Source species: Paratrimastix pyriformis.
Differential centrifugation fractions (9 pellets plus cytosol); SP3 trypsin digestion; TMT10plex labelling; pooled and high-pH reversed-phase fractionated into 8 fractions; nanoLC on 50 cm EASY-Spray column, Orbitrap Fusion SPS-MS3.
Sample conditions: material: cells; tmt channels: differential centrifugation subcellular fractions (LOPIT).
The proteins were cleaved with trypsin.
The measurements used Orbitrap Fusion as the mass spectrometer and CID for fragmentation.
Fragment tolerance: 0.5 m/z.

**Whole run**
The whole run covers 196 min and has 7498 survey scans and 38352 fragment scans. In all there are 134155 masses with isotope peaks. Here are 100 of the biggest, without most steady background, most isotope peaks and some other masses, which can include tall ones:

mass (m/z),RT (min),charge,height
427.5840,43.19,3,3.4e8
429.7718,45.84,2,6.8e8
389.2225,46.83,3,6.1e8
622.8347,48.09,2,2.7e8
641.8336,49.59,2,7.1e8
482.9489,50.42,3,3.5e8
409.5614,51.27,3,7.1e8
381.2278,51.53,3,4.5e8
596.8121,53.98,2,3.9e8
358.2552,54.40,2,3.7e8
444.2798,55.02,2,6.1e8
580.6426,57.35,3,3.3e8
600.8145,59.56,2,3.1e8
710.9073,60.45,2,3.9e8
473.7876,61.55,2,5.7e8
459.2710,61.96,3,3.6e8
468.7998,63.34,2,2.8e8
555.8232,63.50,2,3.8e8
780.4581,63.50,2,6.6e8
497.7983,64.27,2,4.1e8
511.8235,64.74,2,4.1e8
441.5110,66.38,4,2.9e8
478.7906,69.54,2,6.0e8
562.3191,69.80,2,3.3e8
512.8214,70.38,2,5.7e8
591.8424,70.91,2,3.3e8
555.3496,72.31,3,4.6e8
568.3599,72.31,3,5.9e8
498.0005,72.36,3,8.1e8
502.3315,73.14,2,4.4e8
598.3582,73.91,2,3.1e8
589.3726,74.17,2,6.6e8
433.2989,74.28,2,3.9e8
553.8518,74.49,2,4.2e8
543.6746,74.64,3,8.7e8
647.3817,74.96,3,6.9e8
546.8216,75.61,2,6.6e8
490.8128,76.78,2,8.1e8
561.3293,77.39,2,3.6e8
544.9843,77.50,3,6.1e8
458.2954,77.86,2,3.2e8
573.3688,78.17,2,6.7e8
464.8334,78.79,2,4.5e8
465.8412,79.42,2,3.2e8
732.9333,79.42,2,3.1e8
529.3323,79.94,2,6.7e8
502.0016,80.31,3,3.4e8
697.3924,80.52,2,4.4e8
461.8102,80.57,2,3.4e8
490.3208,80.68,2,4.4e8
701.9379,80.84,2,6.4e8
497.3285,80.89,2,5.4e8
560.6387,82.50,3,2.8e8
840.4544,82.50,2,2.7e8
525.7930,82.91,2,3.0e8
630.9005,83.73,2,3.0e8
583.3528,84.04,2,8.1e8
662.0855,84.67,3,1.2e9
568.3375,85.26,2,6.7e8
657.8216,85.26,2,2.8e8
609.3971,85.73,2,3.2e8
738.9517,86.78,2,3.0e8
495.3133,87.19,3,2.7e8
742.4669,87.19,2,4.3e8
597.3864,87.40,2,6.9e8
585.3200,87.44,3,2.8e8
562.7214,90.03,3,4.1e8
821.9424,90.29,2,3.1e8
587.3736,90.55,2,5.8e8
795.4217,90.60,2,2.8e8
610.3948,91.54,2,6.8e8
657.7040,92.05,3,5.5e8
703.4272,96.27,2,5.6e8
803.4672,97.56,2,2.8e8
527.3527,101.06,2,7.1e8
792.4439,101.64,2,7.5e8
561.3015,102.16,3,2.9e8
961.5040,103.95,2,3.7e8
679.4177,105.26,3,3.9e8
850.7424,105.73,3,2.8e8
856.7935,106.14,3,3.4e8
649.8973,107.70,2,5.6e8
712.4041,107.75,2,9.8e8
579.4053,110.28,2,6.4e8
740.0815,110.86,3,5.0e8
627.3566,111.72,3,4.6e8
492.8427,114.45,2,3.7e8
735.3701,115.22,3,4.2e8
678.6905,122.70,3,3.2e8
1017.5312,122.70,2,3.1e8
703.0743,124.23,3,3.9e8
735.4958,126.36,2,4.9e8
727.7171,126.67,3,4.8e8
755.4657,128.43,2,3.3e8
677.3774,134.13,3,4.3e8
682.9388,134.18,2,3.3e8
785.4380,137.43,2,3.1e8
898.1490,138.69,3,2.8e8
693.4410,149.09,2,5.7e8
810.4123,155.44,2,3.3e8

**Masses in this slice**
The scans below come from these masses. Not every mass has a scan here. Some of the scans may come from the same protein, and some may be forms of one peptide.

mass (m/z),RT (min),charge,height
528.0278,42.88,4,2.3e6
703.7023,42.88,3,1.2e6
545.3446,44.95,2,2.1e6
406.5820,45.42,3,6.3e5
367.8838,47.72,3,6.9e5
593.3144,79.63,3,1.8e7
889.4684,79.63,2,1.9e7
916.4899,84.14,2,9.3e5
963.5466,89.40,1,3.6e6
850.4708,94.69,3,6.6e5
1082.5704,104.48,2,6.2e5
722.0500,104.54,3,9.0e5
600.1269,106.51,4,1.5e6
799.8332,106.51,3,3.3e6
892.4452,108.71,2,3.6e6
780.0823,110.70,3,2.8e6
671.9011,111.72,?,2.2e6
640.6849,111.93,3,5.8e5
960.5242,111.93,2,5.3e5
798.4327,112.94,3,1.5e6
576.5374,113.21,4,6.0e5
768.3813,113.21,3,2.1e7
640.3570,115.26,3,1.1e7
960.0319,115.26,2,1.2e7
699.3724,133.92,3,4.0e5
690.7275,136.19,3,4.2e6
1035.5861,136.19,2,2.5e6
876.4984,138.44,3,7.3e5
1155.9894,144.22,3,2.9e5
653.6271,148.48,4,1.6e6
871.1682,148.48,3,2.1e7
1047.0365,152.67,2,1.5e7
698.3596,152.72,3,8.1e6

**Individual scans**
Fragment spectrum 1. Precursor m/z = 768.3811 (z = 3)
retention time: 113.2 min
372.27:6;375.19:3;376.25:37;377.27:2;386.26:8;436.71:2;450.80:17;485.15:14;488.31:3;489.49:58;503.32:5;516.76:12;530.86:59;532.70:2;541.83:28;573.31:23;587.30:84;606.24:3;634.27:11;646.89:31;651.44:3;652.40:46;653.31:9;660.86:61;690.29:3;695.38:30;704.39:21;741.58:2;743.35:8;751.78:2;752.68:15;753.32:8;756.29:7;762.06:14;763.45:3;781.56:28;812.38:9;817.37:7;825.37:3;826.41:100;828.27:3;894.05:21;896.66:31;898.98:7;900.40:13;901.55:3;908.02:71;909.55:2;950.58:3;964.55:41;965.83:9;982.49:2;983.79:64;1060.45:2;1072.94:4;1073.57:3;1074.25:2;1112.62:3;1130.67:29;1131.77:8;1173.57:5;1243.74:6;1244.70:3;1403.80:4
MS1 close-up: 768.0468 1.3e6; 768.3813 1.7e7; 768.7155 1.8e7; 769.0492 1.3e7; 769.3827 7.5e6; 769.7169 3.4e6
Assignment: [TMT6plex]-LC[Carbamidomethyl]MHEC[Carbamidomethyl]LFSDEYLK[TMT6plex]
Assignment confidence: 99%
Could also be: nothing close
From: glycine dehydrogenase (aminomethyl-transferring) (B0F466)
Labelled peaks:
376.25,y1
489.49,y2
652.40,y3
781.56,y4
896.66,y5
983.79,y6
1130.67,y7
1243.74,y8
1403.80,y9
503.32,b2
634.27,b3
386.26,b4++
900.40,b5
450.80,b5++
1060.45,b6
530.86,b6++
1173.57,b7
587.30,b7++
660.86,b8++
704.39,b9++
762.06,b10++
826.41,b11++
908.02,b12++
964.55,b13++
763.45,y4-H2O
1112.62,y7-H2O
695.38,b9-H2O++
898.98,b12-H2O++
377.27,y1 isotope
653.31,y3 isotope
901.55,b5 isotope
1131.77,y7 isotope
1244.70,y8 isotope

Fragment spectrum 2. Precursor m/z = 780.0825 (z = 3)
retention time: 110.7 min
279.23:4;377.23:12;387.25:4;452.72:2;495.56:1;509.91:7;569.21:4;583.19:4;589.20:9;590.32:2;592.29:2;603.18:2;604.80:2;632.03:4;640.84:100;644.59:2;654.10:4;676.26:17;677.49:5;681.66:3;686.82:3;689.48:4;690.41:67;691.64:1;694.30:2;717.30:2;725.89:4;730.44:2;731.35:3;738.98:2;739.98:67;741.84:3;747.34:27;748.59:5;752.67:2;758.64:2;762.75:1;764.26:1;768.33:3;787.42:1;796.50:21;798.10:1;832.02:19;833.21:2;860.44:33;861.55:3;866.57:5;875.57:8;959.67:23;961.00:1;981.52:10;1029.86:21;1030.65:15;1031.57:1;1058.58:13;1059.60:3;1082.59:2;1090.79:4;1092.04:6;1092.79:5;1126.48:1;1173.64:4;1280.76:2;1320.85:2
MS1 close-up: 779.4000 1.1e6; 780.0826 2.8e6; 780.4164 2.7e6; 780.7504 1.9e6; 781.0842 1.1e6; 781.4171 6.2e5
Assignment: unassigned

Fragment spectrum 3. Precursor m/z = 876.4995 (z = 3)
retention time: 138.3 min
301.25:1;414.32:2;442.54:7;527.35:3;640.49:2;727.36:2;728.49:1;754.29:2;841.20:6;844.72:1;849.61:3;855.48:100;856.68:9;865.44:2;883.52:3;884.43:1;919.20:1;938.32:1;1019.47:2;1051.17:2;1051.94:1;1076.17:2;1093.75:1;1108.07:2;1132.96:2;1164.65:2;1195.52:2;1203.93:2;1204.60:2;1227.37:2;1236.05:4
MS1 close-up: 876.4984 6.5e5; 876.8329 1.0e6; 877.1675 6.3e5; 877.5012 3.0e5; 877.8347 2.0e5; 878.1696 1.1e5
Assignment: [TMT6plex]-ALIINEPLIFEM[Oxidation]DRPGLTALR
Assignment confidence: 90%
Could also be: nothing close
From: glycine dehydrogenase (aminomethyl-transferring) (B0F466)
Labelled peaks:
727.36,y7
527.35,b3
1227.37,b20++
855.48,a6
728.49,y7 isotope

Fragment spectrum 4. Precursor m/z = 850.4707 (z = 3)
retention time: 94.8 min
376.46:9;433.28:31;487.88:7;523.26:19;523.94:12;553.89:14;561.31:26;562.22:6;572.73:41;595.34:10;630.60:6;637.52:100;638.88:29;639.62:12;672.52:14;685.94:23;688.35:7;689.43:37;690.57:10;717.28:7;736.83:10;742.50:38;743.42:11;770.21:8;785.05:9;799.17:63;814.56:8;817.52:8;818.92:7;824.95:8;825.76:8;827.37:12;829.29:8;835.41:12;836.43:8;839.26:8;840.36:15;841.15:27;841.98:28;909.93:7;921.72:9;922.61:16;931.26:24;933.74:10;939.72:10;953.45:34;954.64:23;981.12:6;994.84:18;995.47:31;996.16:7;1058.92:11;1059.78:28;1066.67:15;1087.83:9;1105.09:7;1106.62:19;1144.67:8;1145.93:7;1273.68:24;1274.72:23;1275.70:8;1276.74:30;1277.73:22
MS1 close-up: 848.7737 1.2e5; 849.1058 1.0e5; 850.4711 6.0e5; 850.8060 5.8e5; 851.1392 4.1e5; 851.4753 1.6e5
Assignment: [TMT6plex]-RADETTAAVEPILTYQQGK[TMT6plex]
Assignment confidence: 99%
Could also be: nothing close
From: glycine dehydrogenase (aminomethyl-transferring) (B0F466)
Labelled peaks:
433.28,y2
561.31,y3
689.43,y4
953.45,y6
1066.67,y7
1276.74,y9
638.88,y9++
487.88,b7++
523.26,b8++
1144.67,b9
572.73,b9++
1273.68,b10
637.52,b10++
685.94,b11++
742.50,b12++
799.17,b13++
931.26,b15++
995.47,b16++
1058.92,b17++
1087.83,b18++
835.41,y5-NH3
562.22,y3 isotope
690.57,y4 isotope
836.43,y5-NH3 isotope
954.64,y6 isotope
1274.72,b10 isotope
1277.73,y9 isotope

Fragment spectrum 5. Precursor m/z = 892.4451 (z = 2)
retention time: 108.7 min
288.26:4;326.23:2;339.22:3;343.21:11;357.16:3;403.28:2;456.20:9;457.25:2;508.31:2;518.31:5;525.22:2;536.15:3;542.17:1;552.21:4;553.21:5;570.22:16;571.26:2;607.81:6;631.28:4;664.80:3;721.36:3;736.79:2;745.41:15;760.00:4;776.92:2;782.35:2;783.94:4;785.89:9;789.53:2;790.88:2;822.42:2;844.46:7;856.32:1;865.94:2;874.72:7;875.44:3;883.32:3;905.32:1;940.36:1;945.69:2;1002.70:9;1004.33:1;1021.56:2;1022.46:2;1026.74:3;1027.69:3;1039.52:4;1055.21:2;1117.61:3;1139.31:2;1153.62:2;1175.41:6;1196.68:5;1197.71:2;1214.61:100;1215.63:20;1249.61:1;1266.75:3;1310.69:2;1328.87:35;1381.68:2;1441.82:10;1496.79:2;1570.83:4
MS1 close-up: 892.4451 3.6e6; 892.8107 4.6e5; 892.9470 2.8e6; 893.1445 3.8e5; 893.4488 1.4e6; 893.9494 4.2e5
Assignment: NVELNPDGTVNLDDLR
Assignment confidence: 99%
Could also be: nothing close
From: glycine dehydrogenase (aminomethyl-transferring) (B0F466)
Labelled peaks:
288.26,y2
403.28,y3
518.31,y4
631.28,y5
745.41,y6
844.46,y7
1002.70,y9
1117.61,y10
1214.61,y11
607.81,y11++
1328.87,y12
664.80,y12++
1441.82,y13
721.36,y13++
1570.83,y14
785.89,y14++
343.21,b3
456.20,b4
570.22,b5
782.35,b7
1039.52,b10
1153.62,b11
1266.75,b12
1381.68,b13
1496.79,b14
1196.68,y11-H2O
1310.69,y12-H2O
776.92,y14-H2O++
326.23,b3-NH3
552.21,b5-H2O
553.21,b5-NH3
822.42,b8-NH3
1021.56,b10-H2O
1022.46,b10-NH3
1249.61,b12-NH3
457.25,b4 isotope
571.26,b5 isotope
1197.71,y11-H2O isotope
1215.63,y11 isotope

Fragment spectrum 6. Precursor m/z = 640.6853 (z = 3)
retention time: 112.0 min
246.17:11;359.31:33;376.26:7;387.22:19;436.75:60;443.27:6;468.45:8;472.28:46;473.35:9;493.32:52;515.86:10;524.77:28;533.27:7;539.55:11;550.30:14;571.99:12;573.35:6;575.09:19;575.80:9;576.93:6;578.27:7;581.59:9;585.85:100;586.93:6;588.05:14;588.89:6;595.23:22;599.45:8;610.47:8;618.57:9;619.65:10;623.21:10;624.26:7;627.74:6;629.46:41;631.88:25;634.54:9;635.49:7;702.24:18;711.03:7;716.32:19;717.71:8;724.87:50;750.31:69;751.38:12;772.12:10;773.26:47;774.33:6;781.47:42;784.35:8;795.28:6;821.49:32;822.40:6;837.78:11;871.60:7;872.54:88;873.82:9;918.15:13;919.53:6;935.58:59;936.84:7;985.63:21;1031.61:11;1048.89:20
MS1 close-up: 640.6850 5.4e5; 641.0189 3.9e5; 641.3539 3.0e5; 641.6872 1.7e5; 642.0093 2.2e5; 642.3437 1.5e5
Assignment: [TMT6plex]-NVSGDAVLNAN[Deamidated]YILAR
Assignment confidence: 98%
Could also be: nothing close
From: glycine dehydrogenase (aminomethyl-transferring) (B0F466)
Labelled peaks:
246.17,y2
359.31,y3
472.28,y4
750.31,y6
821.49,y7
935.58,y8
468.45,y8++
524.77,y9++
443.27,b2
702.24,b5
773.26,b6
872.54,b7
985.63,b8
493.32,b8++
550.30,b9++
585.85,b10++
724.87,b12++
781.47,b13++
873.82,b15++
1031.61,y9-NH3
634.54,b11-H2O++
473.35,y4 isotope
751.38,y6 isotope
774.33,b6 isotope
822.40,y7 isotope

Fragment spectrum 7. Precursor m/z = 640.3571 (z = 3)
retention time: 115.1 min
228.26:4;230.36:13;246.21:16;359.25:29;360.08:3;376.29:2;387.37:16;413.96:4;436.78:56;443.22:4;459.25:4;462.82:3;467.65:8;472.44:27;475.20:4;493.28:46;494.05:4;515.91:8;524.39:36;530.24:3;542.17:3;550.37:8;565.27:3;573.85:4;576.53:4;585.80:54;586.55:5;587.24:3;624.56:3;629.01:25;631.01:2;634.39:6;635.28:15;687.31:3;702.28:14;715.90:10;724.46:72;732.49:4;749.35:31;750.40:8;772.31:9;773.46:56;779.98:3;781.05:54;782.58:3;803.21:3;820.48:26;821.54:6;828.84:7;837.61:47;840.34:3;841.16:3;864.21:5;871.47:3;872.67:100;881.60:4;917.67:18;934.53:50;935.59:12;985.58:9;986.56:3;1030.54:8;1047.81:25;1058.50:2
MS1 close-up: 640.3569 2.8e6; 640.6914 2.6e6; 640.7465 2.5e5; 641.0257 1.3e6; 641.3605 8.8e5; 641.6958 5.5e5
Relative to scan 6, this peptide measures about 0.98 Da lighter. Recurring here: scan 6's b9++, b10++, b12++, b13++, y2, y3, y4 and y9++.
Assignment: [TMT6plex]-NVSGDAVLNANYILAR
Assignment confidence: 99%
Could also be: nothing close
From: glycine dehydrogenase (aminomethyl-transferring) (B0F466)
Labelled peaks:
246.21,y2
359.25,y3
472.44,y4
635.28,y5
749.35,y6
820.48,y7
934.53,y8
1047.81,y9
524.39,y9++
573.85,y10++
443.22,b2
530.24,b3
587.24,b4
702.28,b5
773.46,b6
387.37,b6++
436.78,b7++
985.58,b8
493.28,b8++
550.37,b9++
585.80,b10++
724.46,b12++
781.05,b13++
837.61,b14++
872.67,b7 or b15++
360.08,y3 isotope
750.40,y6 isotope
821.54,y7 isotope
935.59,y8 isotope
986.56,b8 isotope

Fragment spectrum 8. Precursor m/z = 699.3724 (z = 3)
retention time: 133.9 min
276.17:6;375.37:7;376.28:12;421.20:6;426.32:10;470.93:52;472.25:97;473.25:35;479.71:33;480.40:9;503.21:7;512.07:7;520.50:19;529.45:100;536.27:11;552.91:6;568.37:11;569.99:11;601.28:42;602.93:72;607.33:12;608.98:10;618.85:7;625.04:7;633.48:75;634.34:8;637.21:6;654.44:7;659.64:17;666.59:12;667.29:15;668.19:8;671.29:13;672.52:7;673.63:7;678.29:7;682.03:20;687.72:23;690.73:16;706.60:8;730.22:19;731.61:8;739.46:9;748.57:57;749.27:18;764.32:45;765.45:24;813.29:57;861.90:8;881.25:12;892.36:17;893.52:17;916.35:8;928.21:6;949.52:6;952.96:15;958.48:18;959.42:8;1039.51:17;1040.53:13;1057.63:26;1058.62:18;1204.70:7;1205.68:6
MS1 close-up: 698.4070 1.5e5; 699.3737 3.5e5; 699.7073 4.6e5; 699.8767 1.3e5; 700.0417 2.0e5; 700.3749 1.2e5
Assignment: [TMT6plex]-WSPVSTAVFQYEPSIR
Assignment confidence: 99%
Could also be: nothing close
From: DNA-directed RNA polymerase II subunit rpb3 (PAPYR_1158, A0ABQ8UV80)
Labelled peaks:
472.25,y4
601.28,y5
764.32,y6
892.36,y7
1039.51,y8
569.99,y9++
749.27,y13++
503.21,b2
958.48,b7
479.71,b7++
1057.63,b8
529.45,b8++
1204.70,b9
602.93,b9++
667.29,b10++
748.57,b11++
813.29,b12++
861.90,b13++
739.46,b11-H2O++
520.50,y8++ or b8-H2O++
473.25,y4 isotope
765.45,y6 isotope
959.42,b7 isotope
1040.53,y8 isotope
1058.62,b8 isotope
1205.68,b9 isotope

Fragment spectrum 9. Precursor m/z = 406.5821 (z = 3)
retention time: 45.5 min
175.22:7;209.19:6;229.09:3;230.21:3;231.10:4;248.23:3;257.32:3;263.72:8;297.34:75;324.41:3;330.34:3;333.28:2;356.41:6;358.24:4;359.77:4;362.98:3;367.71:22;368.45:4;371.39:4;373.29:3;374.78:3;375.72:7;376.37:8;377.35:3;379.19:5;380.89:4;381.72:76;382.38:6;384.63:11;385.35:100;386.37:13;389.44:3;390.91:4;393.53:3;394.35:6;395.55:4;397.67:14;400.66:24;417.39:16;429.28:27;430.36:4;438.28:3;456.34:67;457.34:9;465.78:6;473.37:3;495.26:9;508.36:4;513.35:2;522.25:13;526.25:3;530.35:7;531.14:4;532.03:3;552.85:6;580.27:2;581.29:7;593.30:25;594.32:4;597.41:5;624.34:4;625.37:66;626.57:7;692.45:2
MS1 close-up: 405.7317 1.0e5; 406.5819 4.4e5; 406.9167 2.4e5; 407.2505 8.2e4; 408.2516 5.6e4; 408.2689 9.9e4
Assignment: [TMT6plex]-QAPVHAPIR
Assignment confidence: 99%
Could also be: nothing close
From: glycine dehydrogenase (aminomethyl-transferring) (B0F466)
Labelled peaks:
175.22,y1
385.35,y3
456.34,y4
593.30,y5
297.34,y5++
692.45,y6
358.24,b1
429.28,b2
526.25,b3
625.37,b4
381.72,b5++
417.39,b6++
522.25,b8++
400.66,precursor-H2O+++
386.37,y3 isotope
430.36,b2 isotope
457.34,y4 isotope
594.32,y5 isotope

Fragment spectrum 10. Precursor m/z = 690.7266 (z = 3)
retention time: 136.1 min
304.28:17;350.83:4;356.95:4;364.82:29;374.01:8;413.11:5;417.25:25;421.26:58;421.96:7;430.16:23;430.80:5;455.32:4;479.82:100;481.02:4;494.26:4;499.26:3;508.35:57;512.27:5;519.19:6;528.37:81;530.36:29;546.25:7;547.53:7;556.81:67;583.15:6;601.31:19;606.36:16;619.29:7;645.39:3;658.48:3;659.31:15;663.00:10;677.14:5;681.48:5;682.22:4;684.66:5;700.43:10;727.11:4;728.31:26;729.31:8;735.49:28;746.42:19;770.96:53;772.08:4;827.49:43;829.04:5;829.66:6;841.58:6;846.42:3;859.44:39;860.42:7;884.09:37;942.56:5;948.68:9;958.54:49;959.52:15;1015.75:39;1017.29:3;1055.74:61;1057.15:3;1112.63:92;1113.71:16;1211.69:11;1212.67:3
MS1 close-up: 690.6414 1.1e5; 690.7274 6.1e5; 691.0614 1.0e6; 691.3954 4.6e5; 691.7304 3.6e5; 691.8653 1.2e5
Assignment: [TMT6plex]-SGTAISLVGPEEVALLER
Assignment confidence: 99%
Could also be: nothing close
From: RNA helicase (PAPYR_24, A0ABQ8UVD2)
Labelled peaks:
304.28,y2
417.25,y3
530.36,y4
601.31,y5
700.43,y6
350.83,y6++
1055.74,y9
528.37,y9++
1211.69,y11
606.36,y11++
663.00,y12++
546.25,b4
659.31,b5
746.42,b6
859.44,b7
1015.75,b9
508.35,b9++
735.49,b13++
770.96,b14++
827.49,b15++
884.09,b16++
948.68,b17++
512.27,y4-H2O
841.58,b7-H2O
499.26,b9-H2O++
479.82,y8++ or b8++
556.81,y10++ or b10++
958.54,y8 or b8
1112.63,y10 or b10
860.42,b7 isotope
1212.67,y11 isotope

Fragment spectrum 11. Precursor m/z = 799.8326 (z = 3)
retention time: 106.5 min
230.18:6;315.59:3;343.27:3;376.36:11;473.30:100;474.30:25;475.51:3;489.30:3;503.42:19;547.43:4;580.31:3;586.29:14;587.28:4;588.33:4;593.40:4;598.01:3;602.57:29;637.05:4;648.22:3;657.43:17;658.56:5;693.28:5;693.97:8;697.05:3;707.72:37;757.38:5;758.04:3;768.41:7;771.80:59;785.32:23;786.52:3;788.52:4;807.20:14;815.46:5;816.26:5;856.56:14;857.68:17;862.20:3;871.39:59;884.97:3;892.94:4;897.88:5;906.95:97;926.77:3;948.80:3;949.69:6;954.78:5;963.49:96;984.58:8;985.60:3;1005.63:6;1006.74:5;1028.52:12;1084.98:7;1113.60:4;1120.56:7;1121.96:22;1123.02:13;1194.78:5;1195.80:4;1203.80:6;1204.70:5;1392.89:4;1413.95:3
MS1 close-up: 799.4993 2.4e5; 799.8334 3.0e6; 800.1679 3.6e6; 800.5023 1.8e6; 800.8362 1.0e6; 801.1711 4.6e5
Assignment: [TMT6plex]-LGFTK[TMT6plex]PTPIQAQAIPK[TMT6plex]
Assignment confidence: 99%
Could also be: nothing close
From: RNA helicase (PAPYR_24, A0ABQ8UVD2)
Labelled peaks:
376.36,y1
473.30,y2
586.29,y3
657.43,y4
785.32,y5
856.56,y6
984.58,y7
1194.78,y9
598.01,y9++
1392.89,y11
697.05,y11++
1028.52,y15++
343.27,b1
547.43,b3
1005.63,b5
503.42,b5++
1203.80,b7
602.57,b7++
1413.95,b9
707.72,b9++
771.80,b10++
807.20,b11++
871.39,b12++
906.95,b13++
963.49,b14++
474.30,y2 isotope
587.28,y3 isotope
658.56,y4 isotope
985.60,y7 isotope
1006.74,b5 isotope
1195.80,y9 isotope
1204.70,b7 isotope

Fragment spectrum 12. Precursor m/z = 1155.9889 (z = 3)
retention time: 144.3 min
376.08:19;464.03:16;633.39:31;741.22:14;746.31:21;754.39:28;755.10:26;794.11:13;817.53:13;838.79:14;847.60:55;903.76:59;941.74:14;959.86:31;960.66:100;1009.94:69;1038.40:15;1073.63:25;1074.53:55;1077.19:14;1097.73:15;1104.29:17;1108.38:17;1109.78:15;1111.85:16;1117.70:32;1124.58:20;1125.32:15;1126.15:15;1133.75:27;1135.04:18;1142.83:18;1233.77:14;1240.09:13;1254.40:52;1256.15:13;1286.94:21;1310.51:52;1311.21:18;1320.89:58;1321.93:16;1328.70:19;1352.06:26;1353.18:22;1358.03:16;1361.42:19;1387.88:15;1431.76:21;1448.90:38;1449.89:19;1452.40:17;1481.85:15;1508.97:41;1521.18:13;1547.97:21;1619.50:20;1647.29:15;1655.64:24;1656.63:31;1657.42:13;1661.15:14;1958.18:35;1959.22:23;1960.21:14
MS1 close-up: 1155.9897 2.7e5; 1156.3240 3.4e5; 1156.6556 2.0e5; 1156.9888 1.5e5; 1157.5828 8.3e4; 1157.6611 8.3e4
Assignment: [TMT6plex]-FSVETTGSLK[TMT6plex]PAEIVQSC[Carbamidomethyl]LITIQEK[TMT6plex]
Assignment confidence: 99%
Could also be: nothing close
From: DNA-directed RNA polymerase II subunit rpb3 (PAPYR_1158, A0ABQ8UV80)
Labelled peaks:
633.39,y3
847.60,y5
960.66,y6
1233.77,y8
1320.89,y9
1448.90,y10
1547.97,y11
1661.15,y12
1958.18,y15
1286.94,y19++
1387.88,y21++
1452.40,y22++
1508.97,b10
755.10,b10++
903.76,b13++
959.86,b14++
1009.94,b15++
1310.51,b20++
1431.76,y10-NH3
1133.75,b9-H2O
1108.38,b17-H2O++
1352.06,b21-H2O++
1073.63,b16++ or y7
1321.93,y9 isotope
1449.89,y10 isotope
1959.22,y15 isotope

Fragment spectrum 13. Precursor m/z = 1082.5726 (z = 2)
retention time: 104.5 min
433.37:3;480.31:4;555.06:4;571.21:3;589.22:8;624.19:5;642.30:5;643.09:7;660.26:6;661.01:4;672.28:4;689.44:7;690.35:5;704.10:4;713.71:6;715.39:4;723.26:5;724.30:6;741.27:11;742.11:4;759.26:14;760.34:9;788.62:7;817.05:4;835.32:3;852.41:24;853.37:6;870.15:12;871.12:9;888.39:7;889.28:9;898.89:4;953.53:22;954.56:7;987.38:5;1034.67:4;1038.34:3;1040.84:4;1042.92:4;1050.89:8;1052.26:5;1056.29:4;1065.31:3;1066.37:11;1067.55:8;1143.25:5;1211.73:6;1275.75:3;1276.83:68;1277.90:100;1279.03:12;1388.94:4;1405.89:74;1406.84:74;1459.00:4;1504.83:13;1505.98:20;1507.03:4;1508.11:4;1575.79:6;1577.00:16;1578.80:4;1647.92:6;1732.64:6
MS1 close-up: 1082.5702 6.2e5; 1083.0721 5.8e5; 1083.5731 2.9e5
Against scan 4, this peptide measures about 385.26 Da lighter. Shared peaks include scan 4's y2, y4, y6 and y9. Moved by the same mass: that scan's b9 to 759.26 (b8 here), b10 to 888.39 (b9 here).
Assignment: ADETTAAVEPILTYQQGK[TMT6plex]
Assignment confidence: 99%
Could also be: nothing close
From: glycine dehydrogenase (aminomethyl-transferring) (B0F466)
Labelled peaks:
433.37,y2
689.44,y4
852.41,y5
953.53,y6
1276.83,y9
1405.89,y10
1504.83,y11
788.62,y12++
589.22,b6
660.26,b7
759.26,b8
888.39,b9
1211.73,b12
672.28,y4-NH3
571.21,b6-H2O
642.30,b7-H2O
741.27,b8-H2O
742.11,b8-H2O isotope
760.34,b8 isotope
853.37,y5 isotope
954.56,y6 isotope
1406.84,y10 isotope

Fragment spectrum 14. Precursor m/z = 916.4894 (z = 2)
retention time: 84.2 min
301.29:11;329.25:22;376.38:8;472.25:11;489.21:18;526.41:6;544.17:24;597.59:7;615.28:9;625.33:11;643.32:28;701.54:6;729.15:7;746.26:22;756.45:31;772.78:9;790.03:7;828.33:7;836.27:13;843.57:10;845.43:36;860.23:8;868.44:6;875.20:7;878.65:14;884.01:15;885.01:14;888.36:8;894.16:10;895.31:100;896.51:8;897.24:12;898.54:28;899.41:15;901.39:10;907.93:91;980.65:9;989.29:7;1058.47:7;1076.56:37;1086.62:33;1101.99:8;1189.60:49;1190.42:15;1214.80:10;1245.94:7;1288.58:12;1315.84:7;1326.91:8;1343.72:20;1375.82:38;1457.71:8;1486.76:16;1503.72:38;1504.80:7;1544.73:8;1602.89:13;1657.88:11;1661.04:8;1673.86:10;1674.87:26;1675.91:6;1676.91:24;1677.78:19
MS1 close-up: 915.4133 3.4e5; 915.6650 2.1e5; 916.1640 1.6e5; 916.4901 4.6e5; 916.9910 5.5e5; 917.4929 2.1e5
Assignment: [TMT6plex]-VQSVLSNEQENSLR
Assignment confidence: 99%
Could also be: nothing close
From: RNA helicase (PAPYR_24, A0ABQ8UVD2)
Labelled peaks:
489.21,y4
746.26,y6
1076.56,y9
1189.60,y10
1288.58,y11
1375.82,y12
1503.72,y13
329.25,b1
643.32,b4
756.45,b5
843.57,b6
1086.62,b8
1214.80,b9
1343.72,b10
1457.71,b11
1544.73,b12
1657.88,b13
472.25,y4-NH3
1058.47,y9-H2O
1486.76,y13-NH3
526.41,b3-H2O
625.33,b4-H2O
301.29,a1
1315.84,a10
1190.42,y10 isotope
1504.80,y13 isotope

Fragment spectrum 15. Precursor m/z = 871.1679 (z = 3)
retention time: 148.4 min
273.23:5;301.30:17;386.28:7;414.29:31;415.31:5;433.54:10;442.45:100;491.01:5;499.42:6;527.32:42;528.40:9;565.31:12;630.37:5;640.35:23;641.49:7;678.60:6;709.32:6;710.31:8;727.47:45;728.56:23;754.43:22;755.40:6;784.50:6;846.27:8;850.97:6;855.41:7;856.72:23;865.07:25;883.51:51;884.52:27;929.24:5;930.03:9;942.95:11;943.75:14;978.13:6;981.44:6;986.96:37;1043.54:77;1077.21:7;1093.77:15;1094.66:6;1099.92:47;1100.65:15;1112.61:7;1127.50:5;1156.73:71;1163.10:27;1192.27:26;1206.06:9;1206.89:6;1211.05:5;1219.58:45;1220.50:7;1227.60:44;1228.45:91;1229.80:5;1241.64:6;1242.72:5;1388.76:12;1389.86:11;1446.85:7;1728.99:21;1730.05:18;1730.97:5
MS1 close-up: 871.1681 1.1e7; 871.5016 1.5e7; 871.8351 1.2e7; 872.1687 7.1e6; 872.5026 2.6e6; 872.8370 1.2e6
Relative to scan 3, the neutral mass is about 15.99 Da lighter. The peaks in common include that scan's b3 and y7. Shifted by that mass, divided by the ion's charge: that scan's b20++ to 1219.58.
Assignment: [TMT6plex]-ALIINEPLIFEMDRPGLTALR
Assignment confidence: 99%
Could also be: nothing close
From: glycine dehydrogenase (aminomethyl-transferring) (B0F466)
Labelled peaks:
630.37,y6
727.47,y7
565.31,y10++
986.96,y17++
1043.54,y18++
1099.92,y19++
301.30,b1
414.29,b2
527.32,b3
640.35,b4
754.43,b5
1093.77,b8
942.95,b14++
1163.10,b19++
1219.58,b20++
1112.61,y10-NH3
1241.64,y11-NH3
1388.76,y12-NH3
273.23,a1
386.28,a2
499.42,a3
442.45,y8++ or b6++
865.07,y15++ or b13++
883.51,y8 or b6
1728.99,y15 or b13
415.31,b2 isotope
528.40,b3 isotope
641.49,b4 isotope
728.56,y7 isotope
755.40,b5 isotope
1094.66,b8 isotope
1242.72,y11-NH3 isotope
1389.86,y12-NH3 isotope

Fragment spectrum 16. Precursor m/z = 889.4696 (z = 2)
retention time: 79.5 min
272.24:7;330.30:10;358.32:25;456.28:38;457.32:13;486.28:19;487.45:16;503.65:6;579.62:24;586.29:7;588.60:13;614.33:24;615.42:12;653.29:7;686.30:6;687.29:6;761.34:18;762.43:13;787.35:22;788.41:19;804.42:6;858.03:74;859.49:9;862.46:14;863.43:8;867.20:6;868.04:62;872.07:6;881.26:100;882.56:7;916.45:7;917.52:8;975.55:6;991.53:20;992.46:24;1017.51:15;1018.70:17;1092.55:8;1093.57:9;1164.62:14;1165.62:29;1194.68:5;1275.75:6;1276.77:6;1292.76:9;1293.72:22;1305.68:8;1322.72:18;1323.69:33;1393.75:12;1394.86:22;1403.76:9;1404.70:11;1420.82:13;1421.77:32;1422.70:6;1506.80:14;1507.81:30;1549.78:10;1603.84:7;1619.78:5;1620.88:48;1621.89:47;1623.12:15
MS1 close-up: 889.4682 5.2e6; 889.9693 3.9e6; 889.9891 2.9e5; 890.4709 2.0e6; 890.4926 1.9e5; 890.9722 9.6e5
Assignment: [TMT6plex]-QQQFTETTEALPR
Assignment confidence: 99%
Could also be: nothing close
From: glycine dehydrogenase (aminomethyl-transferring) (B0F466)
Labelled peaks:
272.24,y2
456.28,y4
686.30,y6
787.35,y7
916.45,y8
1017.51,y9
1164.62,y10
1292.76,y11
1420.82,y12
358.32,b1
486.28,b2
614.33,b3
761.34,b4
862.46,b5
991.53,b6
1092.55,b7
1322.72,b9
1393.75,b10
1506.80,b11
1603.84,b12
1275.75,y11-NH3
1403.76,y12-NH3
1305.68,b9-NH3
330.30,a1
586.29,a3
1165.62,a8
881.26,precursor-NH3++
457.32,y4 isotope
615.42,b3 isotope
863.43,b5 isotope

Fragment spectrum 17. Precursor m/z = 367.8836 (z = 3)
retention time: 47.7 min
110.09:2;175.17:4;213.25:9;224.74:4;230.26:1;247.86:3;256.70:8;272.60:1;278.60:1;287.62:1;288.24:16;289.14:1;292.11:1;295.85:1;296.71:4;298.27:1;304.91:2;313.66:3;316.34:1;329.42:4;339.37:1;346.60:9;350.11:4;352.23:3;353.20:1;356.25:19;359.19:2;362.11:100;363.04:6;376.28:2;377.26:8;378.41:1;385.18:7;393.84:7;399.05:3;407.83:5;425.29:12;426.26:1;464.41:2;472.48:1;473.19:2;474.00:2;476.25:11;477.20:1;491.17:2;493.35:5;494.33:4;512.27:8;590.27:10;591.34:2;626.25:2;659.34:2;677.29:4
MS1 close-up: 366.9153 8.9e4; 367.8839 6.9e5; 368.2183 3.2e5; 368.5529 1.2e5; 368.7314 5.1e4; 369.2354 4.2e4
Assignment: [TMT6plex]-FVNSHIR
Assignment confidence: 99%
Could also be: nothing close
From: RNA helicase (PAPYR_24, A0ABQ8UVD2)
Labelled peaks:
175.17,y1
288.24,y2
425.29,y3
213.25,y3++
512.27,y4
256.70,y4++
626.25,y5
313.66,y5++
377.26,b1
476.25,b2
590.27,b3
677.29,b4
407.83,b5++
362.11,precursor-H2O+++
110.09,immonium H
378.41,b1 isotope
426.26,y3 isotope
477.20,b2 isotope
591.34,b3 isotope

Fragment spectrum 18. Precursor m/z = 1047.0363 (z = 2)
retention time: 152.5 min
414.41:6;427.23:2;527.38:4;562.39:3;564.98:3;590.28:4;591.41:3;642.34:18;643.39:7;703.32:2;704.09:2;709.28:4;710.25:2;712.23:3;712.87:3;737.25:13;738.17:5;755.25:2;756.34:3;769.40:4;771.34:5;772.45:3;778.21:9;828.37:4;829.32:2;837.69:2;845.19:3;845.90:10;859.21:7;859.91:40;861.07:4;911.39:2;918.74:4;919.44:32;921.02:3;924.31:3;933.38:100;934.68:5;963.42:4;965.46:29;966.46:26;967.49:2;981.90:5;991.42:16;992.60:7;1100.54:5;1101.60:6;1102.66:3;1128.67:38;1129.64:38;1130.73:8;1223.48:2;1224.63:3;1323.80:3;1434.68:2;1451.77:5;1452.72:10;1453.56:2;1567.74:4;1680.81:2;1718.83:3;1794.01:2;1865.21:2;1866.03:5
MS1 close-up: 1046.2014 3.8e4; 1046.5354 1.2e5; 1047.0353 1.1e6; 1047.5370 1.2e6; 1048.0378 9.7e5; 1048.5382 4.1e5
Assignment: [TMT6plex]-ALIDEGYHPPTMYFPL
Assignment confidence: 99%
Could also be: nothing close
From: glycine dehydrogenase (aminomethyl-transferring) (B0F466)
Labelled peaks:
965.46,y8
1451.77,y12
414.41,b2
527.38,b3
642.34,b4
828.37,b6
991.42,b7
1128.67,b8
778.21,b12++
859.91,b13++
933.38,b14++
963.42,a7
1100.54,a8
643.39,b4 isotope
829.32,b6 isotope
992.60,b7 isotope

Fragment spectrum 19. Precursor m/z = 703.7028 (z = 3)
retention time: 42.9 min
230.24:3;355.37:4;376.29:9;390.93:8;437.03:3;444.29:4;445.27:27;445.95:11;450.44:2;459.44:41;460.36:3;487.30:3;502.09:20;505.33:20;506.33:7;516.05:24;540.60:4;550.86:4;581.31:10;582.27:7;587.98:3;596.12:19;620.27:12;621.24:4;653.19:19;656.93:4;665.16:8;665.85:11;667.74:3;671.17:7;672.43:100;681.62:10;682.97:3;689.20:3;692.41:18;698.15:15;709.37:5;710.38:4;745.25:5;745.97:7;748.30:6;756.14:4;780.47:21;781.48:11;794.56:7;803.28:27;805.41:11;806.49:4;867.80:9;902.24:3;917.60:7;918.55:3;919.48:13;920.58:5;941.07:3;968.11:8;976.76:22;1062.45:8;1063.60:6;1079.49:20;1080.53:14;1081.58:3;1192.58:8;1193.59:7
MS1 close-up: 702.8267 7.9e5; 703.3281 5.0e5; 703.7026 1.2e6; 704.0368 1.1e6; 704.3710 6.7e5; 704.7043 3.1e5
Assignment: [TMT6plex]-TIHQAHIC[Carbamidomethyl]NGQDEK[TMT6plex]
Assignment confidence: 99%
Could also be: nothing close
From: glycine dehydrogenase (aminomethyl-transferring) (B0F466)
Labelled peaks:
376.29,y1
505.33,y2
620.27,y3
805.41,y5
919.48,y6
1079.49,y7
1192.58,y8
444.29,b2
581.31,b3
709.37,b4
355.37,b4++
780.47,b5
917.60,b6
459.44,b6++
516.05,b7++
596.12,b8++
653.19,b9++
681.62,b10++
803.28,b12++
867.80,b13++
487.30,y2-H2O
1062.45,y7-NH3
672.43,b10-H2O++
506.33,y2 isotope
621.24,y3 isotope
781.48,b5 isotope
806.49,y5 isotope
918.55,b6 isotope
920.58,y6 isotope
1063.60,y7-NH3 isotope
1080.53,y7 isotope
1193.59,y8 isotope

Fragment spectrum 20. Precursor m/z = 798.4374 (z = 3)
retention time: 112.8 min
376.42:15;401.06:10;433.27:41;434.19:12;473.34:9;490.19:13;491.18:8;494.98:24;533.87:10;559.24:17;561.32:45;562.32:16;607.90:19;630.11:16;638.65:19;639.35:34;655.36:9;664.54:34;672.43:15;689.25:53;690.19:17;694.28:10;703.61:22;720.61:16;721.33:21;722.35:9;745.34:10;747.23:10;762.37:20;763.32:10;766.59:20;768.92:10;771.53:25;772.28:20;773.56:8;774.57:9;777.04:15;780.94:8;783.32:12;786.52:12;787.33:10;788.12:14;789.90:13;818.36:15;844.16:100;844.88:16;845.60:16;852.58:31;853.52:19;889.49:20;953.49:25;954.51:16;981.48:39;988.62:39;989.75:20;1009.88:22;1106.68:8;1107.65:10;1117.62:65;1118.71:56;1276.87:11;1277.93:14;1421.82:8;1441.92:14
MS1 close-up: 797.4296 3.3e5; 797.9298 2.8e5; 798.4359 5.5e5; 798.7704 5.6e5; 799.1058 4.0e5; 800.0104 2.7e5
Compared with scan 13, this peptide measures about 229.16 Da heavier. The peaks in common include scan 13's y2, y4, y5, y6 and y9. Shifted by that mass: scan 13's b6 to 818.36, b7 to 889.49, b8 to 988.62, b9 to 1117.62.
Assignment: [TMT6plex]-ADETTAAVEPILTYQQGK[TMT6plex]
Assignment confidence: 99%
Could also be: nothing close
From: glycine dehydrogenase (aminomethyl-transferring) (B0F466)
Labelled peaks:
376.42,y1
433.27,y2
561.32,y3
689.25,y4
852.58,y5
953.49,y6
533.87,y7++
1276.87,y9
639.35,y9++
703.61,y10++
747.23,b5
818.36,b6
889.49,b7
988.62,b8
1117.62,b9
559.24,b9++
607.90,b10++
664.54,b11++
771.53,b13++
981.48,b16++
672.43,y4-NH3
655.36,b11-H2O++
762.37,b13-H2O++
844.16,b14-H2O++
434.19,y2 isotope
562.32,y3 isotope
690.19,y4 isotope
853.52,y5 isotope
954.51,y6 isotope
1118.71,b9 isotope

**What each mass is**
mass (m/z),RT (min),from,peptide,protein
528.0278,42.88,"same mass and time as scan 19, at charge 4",[TMT6plex]-TIHQAHIC[Carbamidomethyl]NGQDEK[TMT6plex],glycine dehydrogenase (aminomethyl-transferring) (B0F466)
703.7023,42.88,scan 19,[TMT6plex]-TIHQAHIC[Carbamidomethyl]NGQDEK[TMT6plex],glycine dehydrogenase (aminomethyl-transferring) (B0F466)
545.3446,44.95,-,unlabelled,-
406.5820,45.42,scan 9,[TMT6plex]-QAPVHAPIR,glycine dehydrogenase (aminomethyl-transferring) (B0F466)
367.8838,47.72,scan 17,[TMT6plex]-FVNSHIR,RNA helicase (A0ABQ8UVD2)
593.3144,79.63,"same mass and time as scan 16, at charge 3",[TMT6plex]-QQQFTETTEALPR,glycine dehydrogenase (aminomethyl-transferring) (B0F466)
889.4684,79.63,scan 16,[TMT6plex]-QQQFTETTEALPR,glycine dehydrogenase (aminomethyl-transferring) (B0F466)
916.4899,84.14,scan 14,[TMT6plex]-VQSVLSNEQENSLR,RNA helicase (A0ABQ8UVD2)
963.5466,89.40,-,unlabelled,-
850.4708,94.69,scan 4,[TMT6plex]-RADETTAAVEPILTYQQGK[TMT6plex],glycine dehydrogenase (aminomethyl-transferring) (B0F466)
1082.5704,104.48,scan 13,ADETTAAVEPILTYQQGK[TMT6plex],glycine dehydrogenase (aminomethyl-transferring) (B0F466)
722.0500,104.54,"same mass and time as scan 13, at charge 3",ADETTAAVEPILTYQQGK[TMT6plex],glycine dehydrogenase (aminomethyl-transferring) (B0F466)
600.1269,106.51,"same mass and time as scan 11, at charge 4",[TMT6plex]-LGFTK[TMT6plex]PTPIQAQAIPK[TMT6plex],RNA helicase (A0ABQ8UVD2)
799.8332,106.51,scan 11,[TMT6plex]-LGFTK[TMT6plex]PTPIQAQAIPK[TMT6plex],RNA helicase (A0ABQ8UVD2)
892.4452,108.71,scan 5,NVELNPDGTVNLDDLR,glycine dehydrogenase (aminomethyl-transferring) (B0F466)
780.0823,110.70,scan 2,unlabelled,-
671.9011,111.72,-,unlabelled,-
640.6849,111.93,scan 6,[TMT6plex]-NVSGDAVLNAN[Deamidated]YILAR,glycine dehydrogenase (aminomethyl-transferring) (B0F466)
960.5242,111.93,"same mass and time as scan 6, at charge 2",[TMT6plex]-NVSGDAVLNAN[Deamidated]YILAR,glycine dehydrogenase (aminomethyl-transferring) (B0F466)
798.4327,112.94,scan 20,[TMT6plex]-ADETTAAVEPILTYQQGK[TMT6plex],glycine dehydrogenase (aminomethyl-transferring) (B0F466)
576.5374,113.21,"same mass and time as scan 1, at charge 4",[TMT6plex]-LC[Carbamidomethyl]MHEC[Carbamidomethyl]LFSDEYLK[TMT6plex],glycine dehydrogenase (aminomethyl-transferring) (B0F466)
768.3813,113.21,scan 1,[TMT6plex]-LC[Carbamidomethyl]MHEC[Carbamidomethyl]LFSDEYLK[TMT6plex],glycine dehydrogenase (aminomethyl-transferring) (B0F466)
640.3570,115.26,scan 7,[TMT6plex]-NVSGDAVLNANYILAR,glycine dehydrogenase (aminomethyl-transferring) (B0F466)
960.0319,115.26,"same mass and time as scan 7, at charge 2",[TMT6plex]-NVSGDAVLNANYILAR,glycine dehydrogenase (aminomethyl-transferring) (B0F466)
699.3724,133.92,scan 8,[TMT6plex]-WSPVSTAVFQYEPSIR,DNA-directed RNA polymerase II subunit rpb3 (A0ABQ8UV80)
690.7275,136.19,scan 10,[TMT6plex]-SGTAISLVGPEEVALLER,RNA helicase (A0ABQ8UVD2)
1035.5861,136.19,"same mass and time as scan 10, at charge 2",[TMT6plex]-SGTAISLVGPEEVALLER,RNA helicase (A0ABQ8UVD2)
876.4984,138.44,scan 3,[TMT6plex]-ALIINEPLIFEM[Oxidation]DRPGLTALR,glycine dehydrogenase (aminomethyl-transferring) (B0F466)
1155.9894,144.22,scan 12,[TMT6plex]-FSVETTGSLK[TMT6plex]PAEIVQSC[Carbamidomethyl]LITIQEK[TMT6plex],DNA-directed RNA polymerase II subunit rpb3 (A0ABQ8UV80)
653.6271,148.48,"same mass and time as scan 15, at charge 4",[TMT6plex]-ALIINEPLIFEMDRPGLTALR,glycine dehydrogenase (aminomethyl-transferring) (B0F466)
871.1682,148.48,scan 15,[TMT6plex]-ALIINEPLIFEMDRPGLTALR,glycine dehydrogenase (aminomethyl-transferring) (B0F466)
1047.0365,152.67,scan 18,[TMT6plex]-ALIDEGYHPPTMYFPL,glycine dehydrogenase (aminomethyl-transferring) (B0F466)
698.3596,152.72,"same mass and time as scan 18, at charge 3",[TMT6plex]-ALIDEGYHPPTMYFPL,glycine dehydrogenase (aminomethyl-transferring) (B0F466)

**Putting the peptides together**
- Scans 1, 3, 4, 5, 6, 7, 9, 13, 15, 16, 18, 19 and 20: 10 peptides of glycine dehydrogenase (aminomethyl-transferring) (B0F466). These scans cover residues 20-53, 165-178, 205-220, 369-384, 397-410, 422-437 and 480-507 of its 507 residues.
- Scans 8 and 12: 2 peptides of DNA-directed RNA polymerase II subunit rpb3 (PAPYR_1158, A0ABQ8UV80). These scans cover residues 149-164 and 236-260 of its 279 residues.
- Scans 10, 11, 14 and 17: 4 peptides of RNA helicase (PAPYR_24, A0ABQ8UVD2). These scans cover residues 22-37, 63-76, 427-433 and 660-677 of its 863 residues.